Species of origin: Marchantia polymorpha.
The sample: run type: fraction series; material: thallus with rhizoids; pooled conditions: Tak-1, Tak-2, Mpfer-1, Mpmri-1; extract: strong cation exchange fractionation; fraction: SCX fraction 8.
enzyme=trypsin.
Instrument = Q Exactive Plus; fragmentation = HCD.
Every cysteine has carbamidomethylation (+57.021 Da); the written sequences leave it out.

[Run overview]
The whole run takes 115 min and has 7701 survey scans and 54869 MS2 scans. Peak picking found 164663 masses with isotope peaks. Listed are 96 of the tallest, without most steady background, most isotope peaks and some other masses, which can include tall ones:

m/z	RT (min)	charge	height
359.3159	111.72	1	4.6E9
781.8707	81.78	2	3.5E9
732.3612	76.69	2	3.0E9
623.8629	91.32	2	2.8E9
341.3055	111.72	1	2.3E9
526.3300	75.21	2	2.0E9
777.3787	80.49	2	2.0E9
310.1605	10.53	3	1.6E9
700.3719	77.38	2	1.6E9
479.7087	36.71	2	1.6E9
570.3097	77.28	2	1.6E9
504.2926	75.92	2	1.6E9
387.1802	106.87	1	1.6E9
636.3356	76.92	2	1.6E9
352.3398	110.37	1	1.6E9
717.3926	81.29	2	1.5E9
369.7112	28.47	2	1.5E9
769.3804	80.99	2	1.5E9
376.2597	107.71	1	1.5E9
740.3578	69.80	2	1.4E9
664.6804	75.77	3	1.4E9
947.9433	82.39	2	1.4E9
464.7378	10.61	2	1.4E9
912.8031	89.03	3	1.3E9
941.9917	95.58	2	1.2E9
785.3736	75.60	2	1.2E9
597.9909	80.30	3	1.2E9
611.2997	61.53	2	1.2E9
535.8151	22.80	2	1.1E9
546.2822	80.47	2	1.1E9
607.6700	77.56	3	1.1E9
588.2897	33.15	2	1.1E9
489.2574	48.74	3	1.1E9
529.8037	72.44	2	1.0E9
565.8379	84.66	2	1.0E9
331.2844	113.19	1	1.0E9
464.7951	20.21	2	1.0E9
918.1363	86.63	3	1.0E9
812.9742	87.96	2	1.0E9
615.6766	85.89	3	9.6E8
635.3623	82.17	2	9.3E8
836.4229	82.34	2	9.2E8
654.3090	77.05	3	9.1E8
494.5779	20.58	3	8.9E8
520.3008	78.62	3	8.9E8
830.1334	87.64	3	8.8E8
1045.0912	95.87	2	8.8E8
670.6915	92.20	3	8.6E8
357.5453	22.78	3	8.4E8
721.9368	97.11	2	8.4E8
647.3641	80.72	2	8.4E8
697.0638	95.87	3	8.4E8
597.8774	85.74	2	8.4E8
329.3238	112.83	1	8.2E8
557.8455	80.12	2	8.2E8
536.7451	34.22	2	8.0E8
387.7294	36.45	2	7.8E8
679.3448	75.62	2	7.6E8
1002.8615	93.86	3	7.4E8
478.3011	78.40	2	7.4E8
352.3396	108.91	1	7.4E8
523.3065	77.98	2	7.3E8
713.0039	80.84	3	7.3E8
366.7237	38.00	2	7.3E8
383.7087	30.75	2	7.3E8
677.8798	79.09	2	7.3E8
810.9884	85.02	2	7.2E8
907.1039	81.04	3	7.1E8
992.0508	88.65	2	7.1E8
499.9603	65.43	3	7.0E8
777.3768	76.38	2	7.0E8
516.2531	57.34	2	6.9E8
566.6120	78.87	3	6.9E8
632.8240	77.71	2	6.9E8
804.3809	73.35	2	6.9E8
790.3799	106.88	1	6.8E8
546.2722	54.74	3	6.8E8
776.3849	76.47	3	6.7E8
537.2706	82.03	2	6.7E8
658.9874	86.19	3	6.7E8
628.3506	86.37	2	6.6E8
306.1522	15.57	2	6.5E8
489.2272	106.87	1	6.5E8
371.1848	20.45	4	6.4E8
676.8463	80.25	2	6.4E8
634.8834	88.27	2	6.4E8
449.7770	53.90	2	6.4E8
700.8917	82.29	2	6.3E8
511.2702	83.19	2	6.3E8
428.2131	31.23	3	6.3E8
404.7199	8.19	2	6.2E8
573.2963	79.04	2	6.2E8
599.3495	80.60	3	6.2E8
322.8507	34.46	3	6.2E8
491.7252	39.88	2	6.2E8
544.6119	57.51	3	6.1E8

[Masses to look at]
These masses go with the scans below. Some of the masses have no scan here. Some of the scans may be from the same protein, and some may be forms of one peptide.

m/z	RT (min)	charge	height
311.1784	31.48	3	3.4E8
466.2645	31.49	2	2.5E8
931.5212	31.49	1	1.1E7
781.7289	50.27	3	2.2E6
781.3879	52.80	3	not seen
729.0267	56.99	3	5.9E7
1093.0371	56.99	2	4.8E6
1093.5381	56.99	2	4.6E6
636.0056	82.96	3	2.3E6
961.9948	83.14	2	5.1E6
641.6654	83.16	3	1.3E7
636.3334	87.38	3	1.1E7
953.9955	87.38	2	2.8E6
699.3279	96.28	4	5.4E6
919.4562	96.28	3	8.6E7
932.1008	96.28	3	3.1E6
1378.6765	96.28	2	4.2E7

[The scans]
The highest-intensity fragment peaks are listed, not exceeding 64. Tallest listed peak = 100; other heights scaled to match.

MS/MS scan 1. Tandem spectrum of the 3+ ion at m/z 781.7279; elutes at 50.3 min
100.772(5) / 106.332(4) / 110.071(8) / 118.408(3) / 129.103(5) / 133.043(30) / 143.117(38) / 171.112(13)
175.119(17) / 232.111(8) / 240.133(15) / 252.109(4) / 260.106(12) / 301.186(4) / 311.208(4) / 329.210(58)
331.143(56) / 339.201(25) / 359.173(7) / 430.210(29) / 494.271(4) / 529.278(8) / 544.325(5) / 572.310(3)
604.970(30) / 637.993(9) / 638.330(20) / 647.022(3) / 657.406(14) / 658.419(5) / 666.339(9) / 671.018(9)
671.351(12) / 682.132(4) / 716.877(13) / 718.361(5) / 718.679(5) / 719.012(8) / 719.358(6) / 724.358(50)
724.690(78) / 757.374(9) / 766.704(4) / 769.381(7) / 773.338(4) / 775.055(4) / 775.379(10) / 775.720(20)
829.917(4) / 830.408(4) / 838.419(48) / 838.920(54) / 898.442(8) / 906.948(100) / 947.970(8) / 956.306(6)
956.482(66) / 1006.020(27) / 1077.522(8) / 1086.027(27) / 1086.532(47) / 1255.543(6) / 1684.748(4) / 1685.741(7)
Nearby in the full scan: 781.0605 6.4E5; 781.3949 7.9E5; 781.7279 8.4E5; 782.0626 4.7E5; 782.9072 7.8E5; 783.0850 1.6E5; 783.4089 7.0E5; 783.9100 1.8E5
Ranking:
  AVCVVHNETSTGVTNDIGGVRR with an M+2 precursor, 0.99
Protein: alanine--glyoxylate transaminase (Mp_1g21010, A0AAF6ASH8)
Marked peaks: 906.948 is y17++; 724.690 is y20+++ isotope; 956.482 is y18++; 329.210 is y6++; 331.143 is b3; 838.920 is y16++ isotope; 724.358 is y20+++; 838.419 is y16++; 1086.532 is y20++ isotope; 143.117 is a2; 133.043 is immonium C(cam); 430.210 is b4; 1086.027 is y20++; 1006.020 is y19++; 775.720 is precursor-NH3+++ isotope; 175.119 is y1; 657.406 is y6; 171.112 is b2; 716.877 is y14++; 671.351 is y19+++ isotope; 260.106 is int. VC; 775.379 is precursor-NH3+++; 757.374 is y21+++; 666.339 is b6; 671.018 is y19+++; 232.111 is int. VC-CO; 898.442 is y17-NH3++; 529.278 is b5; 110.071 is immonium H; 1077.522 is y20-NH3++; 947.970 is y18-NH3++; 1685.741 is b16 isotope; 359.173 is int. VCV; 544.325 is y5; 1684.748 is b16; 252.109 is int. HN; 775.055 is precursor-H2O+++; 494.271 is y9++; 572.310 is y11++

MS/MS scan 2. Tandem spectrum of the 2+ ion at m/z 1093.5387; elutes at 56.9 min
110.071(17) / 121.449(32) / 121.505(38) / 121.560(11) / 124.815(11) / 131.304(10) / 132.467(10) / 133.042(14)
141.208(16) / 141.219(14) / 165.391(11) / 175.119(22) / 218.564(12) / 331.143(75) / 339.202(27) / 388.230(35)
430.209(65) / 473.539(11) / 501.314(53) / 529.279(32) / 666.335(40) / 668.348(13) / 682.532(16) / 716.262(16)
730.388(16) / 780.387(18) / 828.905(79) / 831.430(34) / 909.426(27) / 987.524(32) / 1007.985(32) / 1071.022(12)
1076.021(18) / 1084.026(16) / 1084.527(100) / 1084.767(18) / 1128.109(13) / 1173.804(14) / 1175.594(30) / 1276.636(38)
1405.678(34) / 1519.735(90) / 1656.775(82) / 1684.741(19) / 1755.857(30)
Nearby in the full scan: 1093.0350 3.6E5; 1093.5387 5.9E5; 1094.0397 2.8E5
Ranking:
  AVCVVHNETSTGVTNDIGGVR with an M+1 precursor, 0.99
Protein: alanine--glyoxylate transaminase (Mp_1g21010, A0AAF6ASH8)
Marked peaks: 1084.527 is precursor-NH3++; 1519.735 is y15; 1656.775 is y16; 828.905 is y16++; 331.143 is b3; 430.209 is b4; 501.314 is y5; 666.335 is b6; 1276.636 is y13; 388.230 is y4; 831.430 is y8; 1405.678 is y14; 529.279 is b5; 987.524 is y10; 1007.985 is y19++; 1755.857 is y17; 1175.594 is y12; 909.426 is b8; 175.119 is y1; 1684.741 is b16; 780.387 is b7; 110.071 is immonium H; 730.388 is y7; 1084.026 is precursor-H2O++; 133.042 is immonium C(cam)

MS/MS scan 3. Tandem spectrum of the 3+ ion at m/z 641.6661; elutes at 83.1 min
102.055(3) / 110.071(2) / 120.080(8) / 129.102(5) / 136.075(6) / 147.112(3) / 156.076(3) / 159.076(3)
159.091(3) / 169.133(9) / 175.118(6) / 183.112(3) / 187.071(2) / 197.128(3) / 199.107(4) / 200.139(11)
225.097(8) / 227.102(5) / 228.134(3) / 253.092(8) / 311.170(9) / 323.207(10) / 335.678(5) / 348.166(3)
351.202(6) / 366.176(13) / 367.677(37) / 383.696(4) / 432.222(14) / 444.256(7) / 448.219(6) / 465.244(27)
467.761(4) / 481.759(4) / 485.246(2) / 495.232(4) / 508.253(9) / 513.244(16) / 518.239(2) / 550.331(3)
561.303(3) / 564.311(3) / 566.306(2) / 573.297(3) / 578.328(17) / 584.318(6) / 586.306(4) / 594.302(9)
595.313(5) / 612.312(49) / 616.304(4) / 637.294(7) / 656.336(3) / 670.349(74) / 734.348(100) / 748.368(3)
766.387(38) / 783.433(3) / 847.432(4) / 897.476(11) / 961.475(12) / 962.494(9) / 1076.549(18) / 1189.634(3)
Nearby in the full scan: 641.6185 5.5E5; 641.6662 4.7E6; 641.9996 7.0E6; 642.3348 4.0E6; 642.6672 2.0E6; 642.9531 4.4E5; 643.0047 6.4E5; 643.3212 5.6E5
Ranking:
  N[Deamidated]HLFVPGPVNIPESVM[Oxidation]R, 0.99
Protein: alanine--glyoxylate transaminase (Mp_1g21010, A0AAF6ASH8)
Marked peaks: 734.348 is y6; 670.349 is y6-CH4SO; 612.312 is b5; 766.387 is b7; 367.677 is y6++; 465.244 is int. PGPVN; 1076.549 is b10; 578.328 is int. PGPVNI; 513.244 is b4; 432.222 is b8++; 366.176 is b3; 961.475 is y8; 200.139 is int. NI-CO; 897.476 is y8-CH4SO; 508.253 is y4; 311.170 is int. PVN; 594.302 is b5-H2O; 169.133 is int. VP-CO; 253.092 is b2; 120.080 is immonium F; 225.097 is a2; 637.294 is y5; 444.256 is y4-CH4SO; 584.318 is a5; 351.202 is int. VPGP; 175.118 is y1; 227.102 is int. PE; 335.678 is y6-CH4SO++; 383.696 is b7++; 495.232 is b4-H2O; 847.432 is y7; 481.759 is b9++; 199.107 is int. PE-CO; 656.336 is y12++; 1189.634 is b11; 573.297 is y5-CH4SO; 783.433 is y7-CH4SO; 197.128 is int. VP; 102.055 is immonium E; 228.134 is int. NI; 348.166 is b3-H2O; 748.368 is b7-H2O; 110.071 is immonium H; 485.246 is a4

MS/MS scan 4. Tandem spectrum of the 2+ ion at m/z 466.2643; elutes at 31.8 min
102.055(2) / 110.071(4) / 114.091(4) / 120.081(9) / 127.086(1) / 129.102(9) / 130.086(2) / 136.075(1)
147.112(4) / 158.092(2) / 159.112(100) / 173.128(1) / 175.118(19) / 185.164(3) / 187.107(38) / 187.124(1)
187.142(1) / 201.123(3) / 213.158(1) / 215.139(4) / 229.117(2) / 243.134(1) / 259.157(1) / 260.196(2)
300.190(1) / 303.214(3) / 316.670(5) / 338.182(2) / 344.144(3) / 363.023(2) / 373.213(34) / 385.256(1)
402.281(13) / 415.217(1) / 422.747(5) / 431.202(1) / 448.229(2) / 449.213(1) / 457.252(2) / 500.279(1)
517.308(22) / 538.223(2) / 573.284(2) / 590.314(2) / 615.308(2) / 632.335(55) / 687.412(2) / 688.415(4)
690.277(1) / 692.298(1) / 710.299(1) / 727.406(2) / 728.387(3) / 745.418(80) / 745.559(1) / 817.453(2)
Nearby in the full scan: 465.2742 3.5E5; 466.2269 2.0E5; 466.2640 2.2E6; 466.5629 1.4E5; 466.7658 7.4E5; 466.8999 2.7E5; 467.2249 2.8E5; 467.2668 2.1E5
Ranking:
  SVIDDVKR, 0.99
Protein: alanine--glyoxylate transaminase (Mp_1g21010, A0AAF6ASH8)
Marked peaks: 159.112 is a2; 745.418 is y6; 632.335 is y5; 187.107 is b2; 373.213 is y6++; 517.308 is y4; 175.118 is y1; 402.281 is y3; 422.747 is y7++; 316.670 is y5++; 303.214 is y2; 344.144 is int. IDD; 185.164 is int. VI-CO; 728.387 is y6-NH3; 201.123 is int. ID-CO; 727.406 is y6-H2O; 229.117 is int. ID; 158.092 is y1-NH3; 615.308 is y5-NH3; 300.190 is b3; 259.157 is y4++; 500.279 is y4-NH3; 213.158 is int. VI; 385.256 is y3-NH3; 415.217 is b4

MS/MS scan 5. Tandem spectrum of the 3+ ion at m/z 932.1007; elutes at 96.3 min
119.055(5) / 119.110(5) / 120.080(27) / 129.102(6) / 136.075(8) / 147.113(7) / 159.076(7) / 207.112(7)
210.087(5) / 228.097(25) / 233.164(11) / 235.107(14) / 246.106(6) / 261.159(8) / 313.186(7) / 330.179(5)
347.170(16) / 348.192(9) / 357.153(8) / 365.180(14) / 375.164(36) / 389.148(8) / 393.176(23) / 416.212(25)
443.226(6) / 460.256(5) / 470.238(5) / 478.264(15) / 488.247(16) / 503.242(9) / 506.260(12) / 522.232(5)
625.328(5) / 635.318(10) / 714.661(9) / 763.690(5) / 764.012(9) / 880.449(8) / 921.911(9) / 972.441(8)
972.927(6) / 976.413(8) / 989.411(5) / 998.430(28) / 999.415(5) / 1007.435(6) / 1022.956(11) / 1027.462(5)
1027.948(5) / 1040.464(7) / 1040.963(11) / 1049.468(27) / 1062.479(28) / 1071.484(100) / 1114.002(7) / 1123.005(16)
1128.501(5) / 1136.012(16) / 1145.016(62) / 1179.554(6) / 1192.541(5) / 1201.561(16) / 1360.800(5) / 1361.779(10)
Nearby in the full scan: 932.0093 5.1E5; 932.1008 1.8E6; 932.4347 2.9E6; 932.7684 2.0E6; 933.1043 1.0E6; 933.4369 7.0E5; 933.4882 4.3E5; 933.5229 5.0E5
Ranking:
  GTSFIFPTTGTGAWESALTNTLSPGDK, carrying a calcium ion in place of two protons (+37.947 Da) at an undetermined site, 0.40
  none of these, 0.60
Protein: alanine--glyoxylate transaminase (Mp_1g21010, A0AAF6ASH8), if the peptide is right
Marked peaks: 1071.484 is y21++; 1145.016 is y22++; 375.164 is b4-H2O; 1062.479 is y21-H2O++; 120.080 is immonium F; 228.097 is b3-H2O; 416.212 is y4; 393.176 is b4; 488.247 is b5-H2O; 1136.012 is y22-H2O++; 1201.561 is y23++; 478.264 is a5; 365.180 is a4; 235.107 is int. SF; 506.260 is b5; 233.164 is int. FI-CO; 1022.956 is y20++; 635.318 is b6-H2O; 348.192 is int. SFI; 503.242 is y5; 921.911 is y18++; 972.441 is y19++; 261.159 is int. FI; 159.076 is b2; 207.112 is int. SF-CO; 147.113 is y1; 246.106 is b3; 129.102 is y1-H2O; 330.179 is int. SFI-H2O

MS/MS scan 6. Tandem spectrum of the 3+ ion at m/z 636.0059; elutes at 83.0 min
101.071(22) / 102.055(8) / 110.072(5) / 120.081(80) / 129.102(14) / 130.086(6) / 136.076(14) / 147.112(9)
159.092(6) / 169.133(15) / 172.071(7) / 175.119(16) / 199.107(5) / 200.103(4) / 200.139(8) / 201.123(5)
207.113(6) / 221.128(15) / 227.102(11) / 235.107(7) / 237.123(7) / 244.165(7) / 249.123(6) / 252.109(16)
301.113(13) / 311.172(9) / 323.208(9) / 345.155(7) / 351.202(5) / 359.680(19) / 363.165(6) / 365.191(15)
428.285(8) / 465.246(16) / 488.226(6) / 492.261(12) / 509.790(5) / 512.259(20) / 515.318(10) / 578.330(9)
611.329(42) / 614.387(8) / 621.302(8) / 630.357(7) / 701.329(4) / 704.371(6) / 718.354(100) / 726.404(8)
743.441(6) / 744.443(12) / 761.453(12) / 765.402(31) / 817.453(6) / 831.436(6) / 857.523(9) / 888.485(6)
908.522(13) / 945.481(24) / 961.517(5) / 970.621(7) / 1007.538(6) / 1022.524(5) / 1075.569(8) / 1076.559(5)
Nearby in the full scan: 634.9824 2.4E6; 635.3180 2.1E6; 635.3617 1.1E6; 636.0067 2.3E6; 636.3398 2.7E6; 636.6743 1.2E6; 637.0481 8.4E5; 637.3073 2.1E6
Ranking:
  NHLFVPGPVNIPESVMR, 0.99
Protein: alanine--glyoxylate transaminase (Mp_1g21010, A0AAF6ASH8)
Marked peaks: 718.354 is y6; 120.081 is immonium F; 611.329 is b5; 765.402 is b7; 945.481 is y8; 512.259 is b4; 359.680 is y6++; 465.246 is int. PGPVN; 252.109 is b2; 175.119 is y1; 365.191 is b3; 492.261 is y4; 227.102 is int. PE; 311.172 is int. PVN; 578.330 is int. PGPVNI; 102.055 is immonium E; 1075.569 is b10; 621.302 is y5; 831.436 is y7; 961.517 is b9; 110.072 is immonium H; 199.107 is int. PE-CO; 351.202 is int. VPGP; 701.329 is y6-NH3

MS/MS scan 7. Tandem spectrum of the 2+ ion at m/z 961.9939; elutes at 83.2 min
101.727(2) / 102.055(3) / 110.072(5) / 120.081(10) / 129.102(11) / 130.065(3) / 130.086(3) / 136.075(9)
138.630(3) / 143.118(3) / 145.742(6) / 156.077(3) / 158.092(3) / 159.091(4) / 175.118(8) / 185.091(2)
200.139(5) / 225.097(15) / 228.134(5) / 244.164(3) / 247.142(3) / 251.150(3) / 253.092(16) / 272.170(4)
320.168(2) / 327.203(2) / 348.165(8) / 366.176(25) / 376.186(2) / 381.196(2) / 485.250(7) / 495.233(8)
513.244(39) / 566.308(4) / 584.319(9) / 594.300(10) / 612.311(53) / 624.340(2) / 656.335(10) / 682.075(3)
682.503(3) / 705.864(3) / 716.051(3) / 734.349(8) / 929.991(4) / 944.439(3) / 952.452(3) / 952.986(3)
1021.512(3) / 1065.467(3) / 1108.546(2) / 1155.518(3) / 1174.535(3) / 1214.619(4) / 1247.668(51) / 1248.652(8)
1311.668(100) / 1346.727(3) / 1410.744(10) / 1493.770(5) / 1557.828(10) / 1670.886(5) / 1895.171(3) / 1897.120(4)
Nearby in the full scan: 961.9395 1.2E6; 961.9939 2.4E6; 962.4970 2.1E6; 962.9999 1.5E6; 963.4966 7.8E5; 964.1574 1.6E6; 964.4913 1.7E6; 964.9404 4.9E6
The same neutral mass as scan 3, in a different charge state and at about the same time. Recurring here: scan 3's b2, b3, b4, b5, y1, y6 and y12++.
Ranking:
  N[Deamidated]HLFVPGPVNIPESVM[Oxidation]R, 0.85
  none of these, 0.15
Protein: alanine--glyoxylate transaminase (Mp_1g21010, A0AAF6ASH8)
Marked peaks: 1311.668 is y12; 612.311 is b5; 1247.668 is y12-CH4SO; 513.244 is b4; 366.176 is b3; 253.092 is b2; 225.097 is a2; 594.300 is b5-H2O; 656.335 is y12++; 120.081 is immonium F; 1410.744 is y13; 584.319 is a5; 495.233 is b4-H2O; 734.349 is y6; 175.118 is y1; 348.165 is b3-H2O; 485.250 is a4; 228.134 is int. NI; 110.072 is immonium H; 1670.886 is y15; 200.139 is int. NI-CO; 1214.619 is y11; 929.991 is precursor-CH4SO++; 944.439 is y8-NH3; 247.142 is int. FV; 102.055 is immonium E; 158.092 is y1-NH3; 251.150 is int. HL; 952.986 is precursor-H2O++; 327.203 is int. VNI; 624.340 is y12-CH4SO++

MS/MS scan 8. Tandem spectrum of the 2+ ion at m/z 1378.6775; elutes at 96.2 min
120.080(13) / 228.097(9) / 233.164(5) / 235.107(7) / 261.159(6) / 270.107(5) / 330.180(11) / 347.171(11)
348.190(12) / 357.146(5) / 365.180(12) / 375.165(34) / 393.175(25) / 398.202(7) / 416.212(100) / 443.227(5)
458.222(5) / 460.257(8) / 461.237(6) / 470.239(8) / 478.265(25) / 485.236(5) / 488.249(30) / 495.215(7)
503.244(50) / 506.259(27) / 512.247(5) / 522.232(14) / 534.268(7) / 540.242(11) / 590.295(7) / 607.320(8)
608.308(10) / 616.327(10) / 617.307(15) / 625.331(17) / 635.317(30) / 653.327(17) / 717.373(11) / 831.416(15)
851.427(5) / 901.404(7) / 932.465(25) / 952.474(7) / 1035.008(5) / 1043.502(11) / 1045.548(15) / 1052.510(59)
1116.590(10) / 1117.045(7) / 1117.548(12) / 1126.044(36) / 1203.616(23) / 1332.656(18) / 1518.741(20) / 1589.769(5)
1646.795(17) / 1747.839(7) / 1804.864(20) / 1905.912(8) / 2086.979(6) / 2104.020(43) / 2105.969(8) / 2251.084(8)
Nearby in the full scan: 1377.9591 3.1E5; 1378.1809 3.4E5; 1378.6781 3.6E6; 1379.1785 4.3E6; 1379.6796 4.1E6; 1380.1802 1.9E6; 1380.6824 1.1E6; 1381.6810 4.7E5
Ranking:
  GTSFIFPTTGTGAWESALTNTLSPGDK, 0.99
Protein: alanine--glyoxylate transaminase (Mp_1g21010, A0AAF6ASH8)
Marked peaks: 416.212 is y4; 1052.510 is y21++; 503.244 is y5; 2104.020 is y21; 1126.044 is y22++; 375.165 is b4-H2O; 635.317 is b6-H2O; 488.249 is b5-H2O; 506.259 is b5; 393.175 is b4; 478.265 is a5; 932.465 is y9; 1203.616 is y12; 1804.864 is y18; 1518.741 is y14; 1332.656 is y13; 1646.795 is y16; 653.327 is b6; 625.331 is a6; 831.416 is y8; 1045.548 is y10; 120.080 is immonium F; 348.190 is int. SFI; 365.180 is a4; 1117.548 is y22-H2O++ isotope; 330.180 is int. SFI-H2O; 1043.502 is y21-H2O++; 717.373 is y7; 1116.590 is y11; 616.327 is y6; 228.097 is b3-H2O; 2251.084 is y22; 1905.912 is y19; 235.107 is int. SF; 1117.045 is y22-H2O++; 1747.839 is y17; 952.474 is b9; 398.202 is y4-H2O; 2086.979 is y21-NH3; 261.159 is int. FI; 458.222 is int. PTTGT; 1589.769 is y15; 270.107 is int. PGD; 233.164 is int. FI-CO; 851.427 is b8; 485.236 is y5-H2O

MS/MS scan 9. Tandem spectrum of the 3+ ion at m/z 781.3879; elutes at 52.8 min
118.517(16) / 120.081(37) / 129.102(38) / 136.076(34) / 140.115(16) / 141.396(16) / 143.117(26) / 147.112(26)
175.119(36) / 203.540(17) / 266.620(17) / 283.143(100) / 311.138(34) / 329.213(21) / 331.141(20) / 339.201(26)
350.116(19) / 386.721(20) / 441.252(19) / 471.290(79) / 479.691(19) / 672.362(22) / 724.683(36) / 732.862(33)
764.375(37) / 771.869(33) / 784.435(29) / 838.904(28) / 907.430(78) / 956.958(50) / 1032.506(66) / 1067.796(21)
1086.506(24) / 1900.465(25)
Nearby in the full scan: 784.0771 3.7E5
Ranking:
  AVCVVHNETSTGVTN[Deamidated]DIGGVRR, 0.70
  AVCVVHN[Deamidated]ETSTGVTNDIGGVRR, 0.20
  none of these, 0.10
The fragments leave the site open.
Protein: alanine--glyoxylate transaminase (Mp_1g21010, A0AAF6ASH8)
Marked peaks, assuming the first: 907.430 is y17++; 956.958 is y18++; 724.683 is y20+++; 175.119 is y1; 838.904 is y16++; 143.117 is a2; 1086.506 is y20++; 329.213 is y6++; 386.721 is y7++; 331.141 is b3

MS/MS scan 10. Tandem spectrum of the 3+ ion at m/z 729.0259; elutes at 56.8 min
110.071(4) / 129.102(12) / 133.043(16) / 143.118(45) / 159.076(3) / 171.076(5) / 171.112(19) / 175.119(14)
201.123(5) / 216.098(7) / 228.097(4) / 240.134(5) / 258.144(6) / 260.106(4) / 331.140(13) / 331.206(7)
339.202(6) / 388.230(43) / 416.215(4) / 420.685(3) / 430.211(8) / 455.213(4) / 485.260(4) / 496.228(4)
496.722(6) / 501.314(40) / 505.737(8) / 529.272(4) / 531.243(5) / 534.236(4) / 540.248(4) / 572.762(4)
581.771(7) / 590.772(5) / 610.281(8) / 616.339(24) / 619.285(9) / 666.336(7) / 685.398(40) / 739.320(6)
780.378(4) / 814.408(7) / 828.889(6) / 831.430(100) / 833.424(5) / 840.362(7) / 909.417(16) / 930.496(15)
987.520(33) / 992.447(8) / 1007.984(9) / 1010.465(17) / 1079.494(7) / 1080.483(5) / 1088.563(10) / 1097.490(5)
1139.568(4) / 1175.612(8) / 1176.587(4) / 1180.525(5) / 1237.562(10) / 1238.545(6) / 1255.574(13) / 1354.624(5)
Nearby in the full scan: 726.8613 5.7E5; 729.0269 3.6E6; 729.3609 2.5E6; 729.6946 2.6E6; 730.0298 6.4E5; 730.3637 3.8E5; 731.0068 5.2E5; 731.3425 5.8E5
Ranking:
  AVCVVHNETSTGVTNDIGGVR, 0.99
Protein: alanine--glyoxylate transaminase (Mp_1g21010, A0AAF6ASH8)
Marked peaks: 831.430 is y8; 143.118 is a2; 388.230 is y4; 501.314 is y5; 987.520 is y10; 616.339 is y6; 171.112 is b2; 1010.465 is b9; 133.043 is immonium C(cam); 909.417 is b8; 930.496 is y9; 175.119 is y1; 1255.574 is b12; 331.140 is b3; 1088.563 is y11; 1237.562 is b12-H2O; 619.285 is b12-H2O++; 1007.984 is y19++; 1175.612 is y12; 430.211 is b4; 505.737 is b9++; 992.447 is b9-H2O; 666.336 is b6; 814.408 is y8-NH3; 331.206 is y3; 216.098 is int. TN; 1079.494 is b10-H2O; 828.889 is y16++; 258.144 is int. TGV; 1238.545 is b12-NH3; 1080.483 is b10-NH3; 240.134 is int. TGV-H2O; 1354.624 is b13; 1097.490 is b10; 201.123 is int. VT; 1180.525 is b11-H2O; 590.772 is b11-H2O++; 455.213 is b8++; 110.071 is immonium H; 540.248 is b10-H2O++; 260.106 is int. VC; 496.228 is int. CVVH; 416.215 is y8++; 780.378 is b7; 485.260 is y10-H2O++; 529.272 is b5; 159.076 is int. TG

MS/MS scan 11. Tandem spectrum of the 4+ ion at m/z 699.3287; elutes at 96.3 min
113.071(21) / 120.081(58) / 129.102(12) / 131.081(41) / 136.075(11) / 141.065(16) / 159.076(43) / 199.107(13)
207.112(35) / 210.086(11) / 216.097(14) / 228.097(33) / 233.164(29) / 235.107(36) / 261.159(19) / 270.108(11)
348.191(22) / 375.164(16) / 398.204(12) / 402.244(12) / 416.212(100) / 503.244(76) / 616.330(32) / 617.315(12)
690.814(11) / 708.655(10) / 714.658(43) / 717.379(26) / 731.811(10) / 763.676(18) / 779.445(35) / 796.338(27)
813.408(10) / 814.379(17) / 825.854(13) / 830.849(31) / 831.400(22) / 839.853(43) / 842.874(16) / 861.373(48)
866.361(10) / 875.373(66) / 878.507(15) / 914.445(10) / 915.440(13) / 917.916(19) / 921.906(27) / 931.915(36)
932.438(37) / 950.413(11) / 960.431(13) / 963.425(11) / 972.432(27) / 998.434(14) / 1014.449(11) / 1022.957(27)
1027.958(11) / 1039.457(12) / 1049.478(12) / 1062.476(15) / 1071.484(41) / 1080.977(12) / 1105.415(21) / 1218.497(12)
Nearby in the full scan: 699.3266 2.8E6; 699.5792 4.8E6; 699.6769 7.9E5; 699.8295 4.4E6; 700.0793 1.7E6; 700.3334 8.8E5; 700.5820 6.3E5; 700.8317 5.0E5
Ranking:
  GTSFIFPTTGTGAWESALTNTLSPGDK and a calcium ion in place of two protons (+37.947 Da), position not fixed by the fragments, 0.40
  none of these, 0.60
Protein: alanine--glyoxylate transaminase (Mp_1g21010, A0AAF6ASH8), if the peptide is right
Marked peaks: 416.212 is y4; 503.244 is y5; 120.081 is immonium F; 159.076 is b2; 131.081 is a2; 1071.484 is y21++; 235.107 is int. SF; 207.112 is int. SF-CO; 228.097 is b3-H2O; 616.330 is y6; 233.164 is int. FI-CO; 1022.957 is y20++; 972.432 is y19++; 921.906 is y18++; 717.379 is y7; 348.191 is int. SFI; 261.159 is int. FI; 141.065 is b2-H2O; 375.164 is b4-H2O; 842.874 is y16++; 1062.476 is y21-H2O++; 216.097 is int. TN; 915.440 is y9-NH3; 199.107 is int. PT; 129.102 is y1-H2O; 398.204 is y4-H2O; 1014.449 is y20-NH3++; 270.108 is int. PGD; 963.425 is y19-H2O++; 813.408 is y8-H2O

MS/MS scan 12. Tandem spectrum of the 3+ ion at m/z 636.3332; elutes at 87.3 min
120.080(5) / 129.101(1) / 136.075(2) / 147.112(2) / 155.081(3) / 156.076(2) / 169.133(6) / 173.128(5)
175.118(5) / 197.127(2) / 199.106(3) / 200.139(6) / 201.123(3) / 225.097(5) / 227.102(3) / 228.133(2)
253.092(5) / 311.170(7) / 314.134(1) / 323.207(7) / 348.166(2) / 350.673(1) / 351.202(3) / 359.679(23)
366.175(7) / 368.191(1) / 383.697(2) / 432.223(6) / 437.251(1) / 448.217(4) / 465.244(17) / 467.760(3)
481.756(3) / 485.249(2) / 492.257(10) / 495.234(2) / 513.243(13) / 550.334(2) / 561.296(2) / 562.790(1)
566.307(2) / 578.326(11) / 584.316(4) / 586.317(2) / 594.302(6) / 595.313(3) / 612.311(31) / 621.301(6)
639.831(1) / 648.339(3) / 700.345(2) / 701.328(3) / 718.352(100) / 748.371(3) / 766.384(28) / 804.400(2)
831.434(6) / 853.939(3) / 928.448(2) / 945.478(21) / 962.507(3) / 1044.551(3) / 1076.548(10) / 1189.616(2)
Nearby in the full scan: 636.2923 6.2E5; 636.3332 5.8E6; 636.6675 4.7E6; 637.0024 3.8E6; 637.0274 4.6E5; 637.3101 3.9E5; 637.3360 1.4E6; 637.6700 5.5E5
Relative to scan 6, the neutral mass is about 0.98 Da heavier. Recurring here: that scan's y1, y4, y5, y6, y6++, y7 and y8. Shifted by that mass: scan 6's b2 to 253.092, b3 to 366.175, b4 to 513.243, b5 to 612.311, b7 to 766.384.
Ranking:
  N[Deamidated]HLFVPGPVNIPESVMR, 0.99
Protein: alanine--glyoxylate transaminase (Mp_1g21010, A0AAF6ASH8)
Marked peaks: 718.352 is y6; 612.311 is b5; 766.384 is b7; 359.679 is y6++; 945.478 is y8; 465.244 is int. PGPVN; 513.243 is b4; 578.326 is int. PGPVNI; 1076.548 is b10; 492.257 is y4; 366.175 is b3; 311.170 is int. PVN; 621.301 is y5; 169.133 is int. VP-CO; 432.223 is b8++; 200.139 is int. NI-CO; 594.302 is b5-H2O; 831.434 is y7; 253.092 is b2; 175.118 is y1; 225.097 is a2; 120.080 is immonium F; 584.316 is a5; 748.371 is b7-H2O; 648.339 is y12++; 595.313 is b11++; 481.756 is b9++; 227.102 is int. PE; 351.202 is int. VPGP; 962.507 is b9; 155.081 is int. PG; 1044.551 is y9; 199.106 is int. PE-CO; 701.328 is y6-NH3; 928.448 is y8-NH3; 197.127 is int. VP; 383.697 is b7++; 495.234 is b4-H2O; 348.166 is b3-H2O; 228.133 is int. NI; 485.249 is a4; 586.317 is b11-H2O++; 700.345 is y6-H2O; 368.191 is int. GPVN; 562.790 is y10-NH3++; 639.831 is y12-NH3++; 350.673 is y6-H2O++; 314.134 is int. PES

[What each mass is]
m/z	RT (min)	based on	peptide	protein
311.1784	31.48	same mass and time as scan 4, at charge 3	SVIDDVKR	alanine--glyoxylate transaminase (A0AAF6ASH8)
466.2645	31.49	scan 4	SVIDDVKR	alanine--glyoxylate transaminase (A0AAF6ASH8)
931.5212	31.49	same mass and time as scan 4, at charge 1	SVIDDVKR	alanine--glyoxylate transaminase (A0AAF6ASH8)
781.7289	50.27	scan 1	AVCVVHNETSTGVTNDIGGVRR with an M+2 precursor	alanine--glyoxylate transaminase (A0AAF6ASH8)
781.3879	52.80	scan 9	AVCVVHNETSTGVTN[Deamidated]DIGGVRR (site uncertain)	alanine--glyoxylate transaminase (A0AAF6ASH8)
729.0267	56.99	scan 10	AVCVVHNETSTGVTNDIGGVR	alanine--glyoxylate transaminase (A0AAF6ASH8)
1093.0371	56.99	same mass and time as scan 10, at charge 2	AVCVVHNETSTGVTNDIGGVR	alanine--glyoxylate transaminase (A0AAF6ASH8)
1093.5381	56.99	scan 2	AVCVVHNETSTGVTNDIGGVR with an M+1 precursor	alanine--glyoxylate transaminase (A0AAF6ASH8)
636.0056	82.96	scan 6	NHLFVPGPVNIPESVMR	alanine--glyoxylate transaminase (A0AAF6ASH8)
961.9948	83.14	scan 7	N[Deamidated]HLFVPGPVNIPESVM[Oxidation]R	alanine--glyoxylate transaminase (A0AAF6ASH8)
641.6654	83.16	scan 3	N[Deamidated]HLFVPGPVNIPESVM[Oxidation]R	alanine--glyoxylate transaminase (A0AAF6ASH8)
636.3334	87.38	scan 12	N[Deamidated]HLFVPGPVNIPESVMR	alanine--glyoxylate transaminase (A0AAF6ASH8)
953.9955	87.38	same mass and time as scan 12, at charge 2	N[Deamidated]HLFVPGPVNIPESVMR	alanine--glyoxylate transaminase (A0AAF6ASH8)
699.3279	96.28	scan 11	GTSFIFPTTGTGAWESALTNTLSPGDK, carrying a calcium ion in place of two protons (+37.947 Da) at an undetermined site (only a guess)	alanine--glyoxylate transaminase (A0AAF6ASH8), if the peptide is right
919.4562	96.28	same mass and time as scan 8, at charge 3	GTSFIFPTTGTGAWESALTNTLSPGDK	alanine--glyoxylate transaminase (A0AAF6ASH8)
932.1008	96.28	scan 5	GTSFIFPTTGTGAWESALTNTLSPGDK + a calcium ion in place of two protons (+37.947 Da) (site open) (only a guess)	alanine--glyoxylate transaminase (A0AAF6ASH8), if the peptide is right
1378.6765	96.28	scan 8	GTSFIFPTTGTGAWESALTNTLSPGDK	alanine--glyoxylate transaminase (A0AAF6ASH8)

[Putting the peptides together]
- Scans 1, 2, 3, 4, 6, 7, 8, 9, 10 and 12: 5 peptides of alanine--glyoxylate transaminase (Mp_1g21010, A0AAF6ASH8). These scans cover residues 11-27, 47-54, 61-87 and 141-162 of its 402 residues. Scans 5 and 11 may belong here too.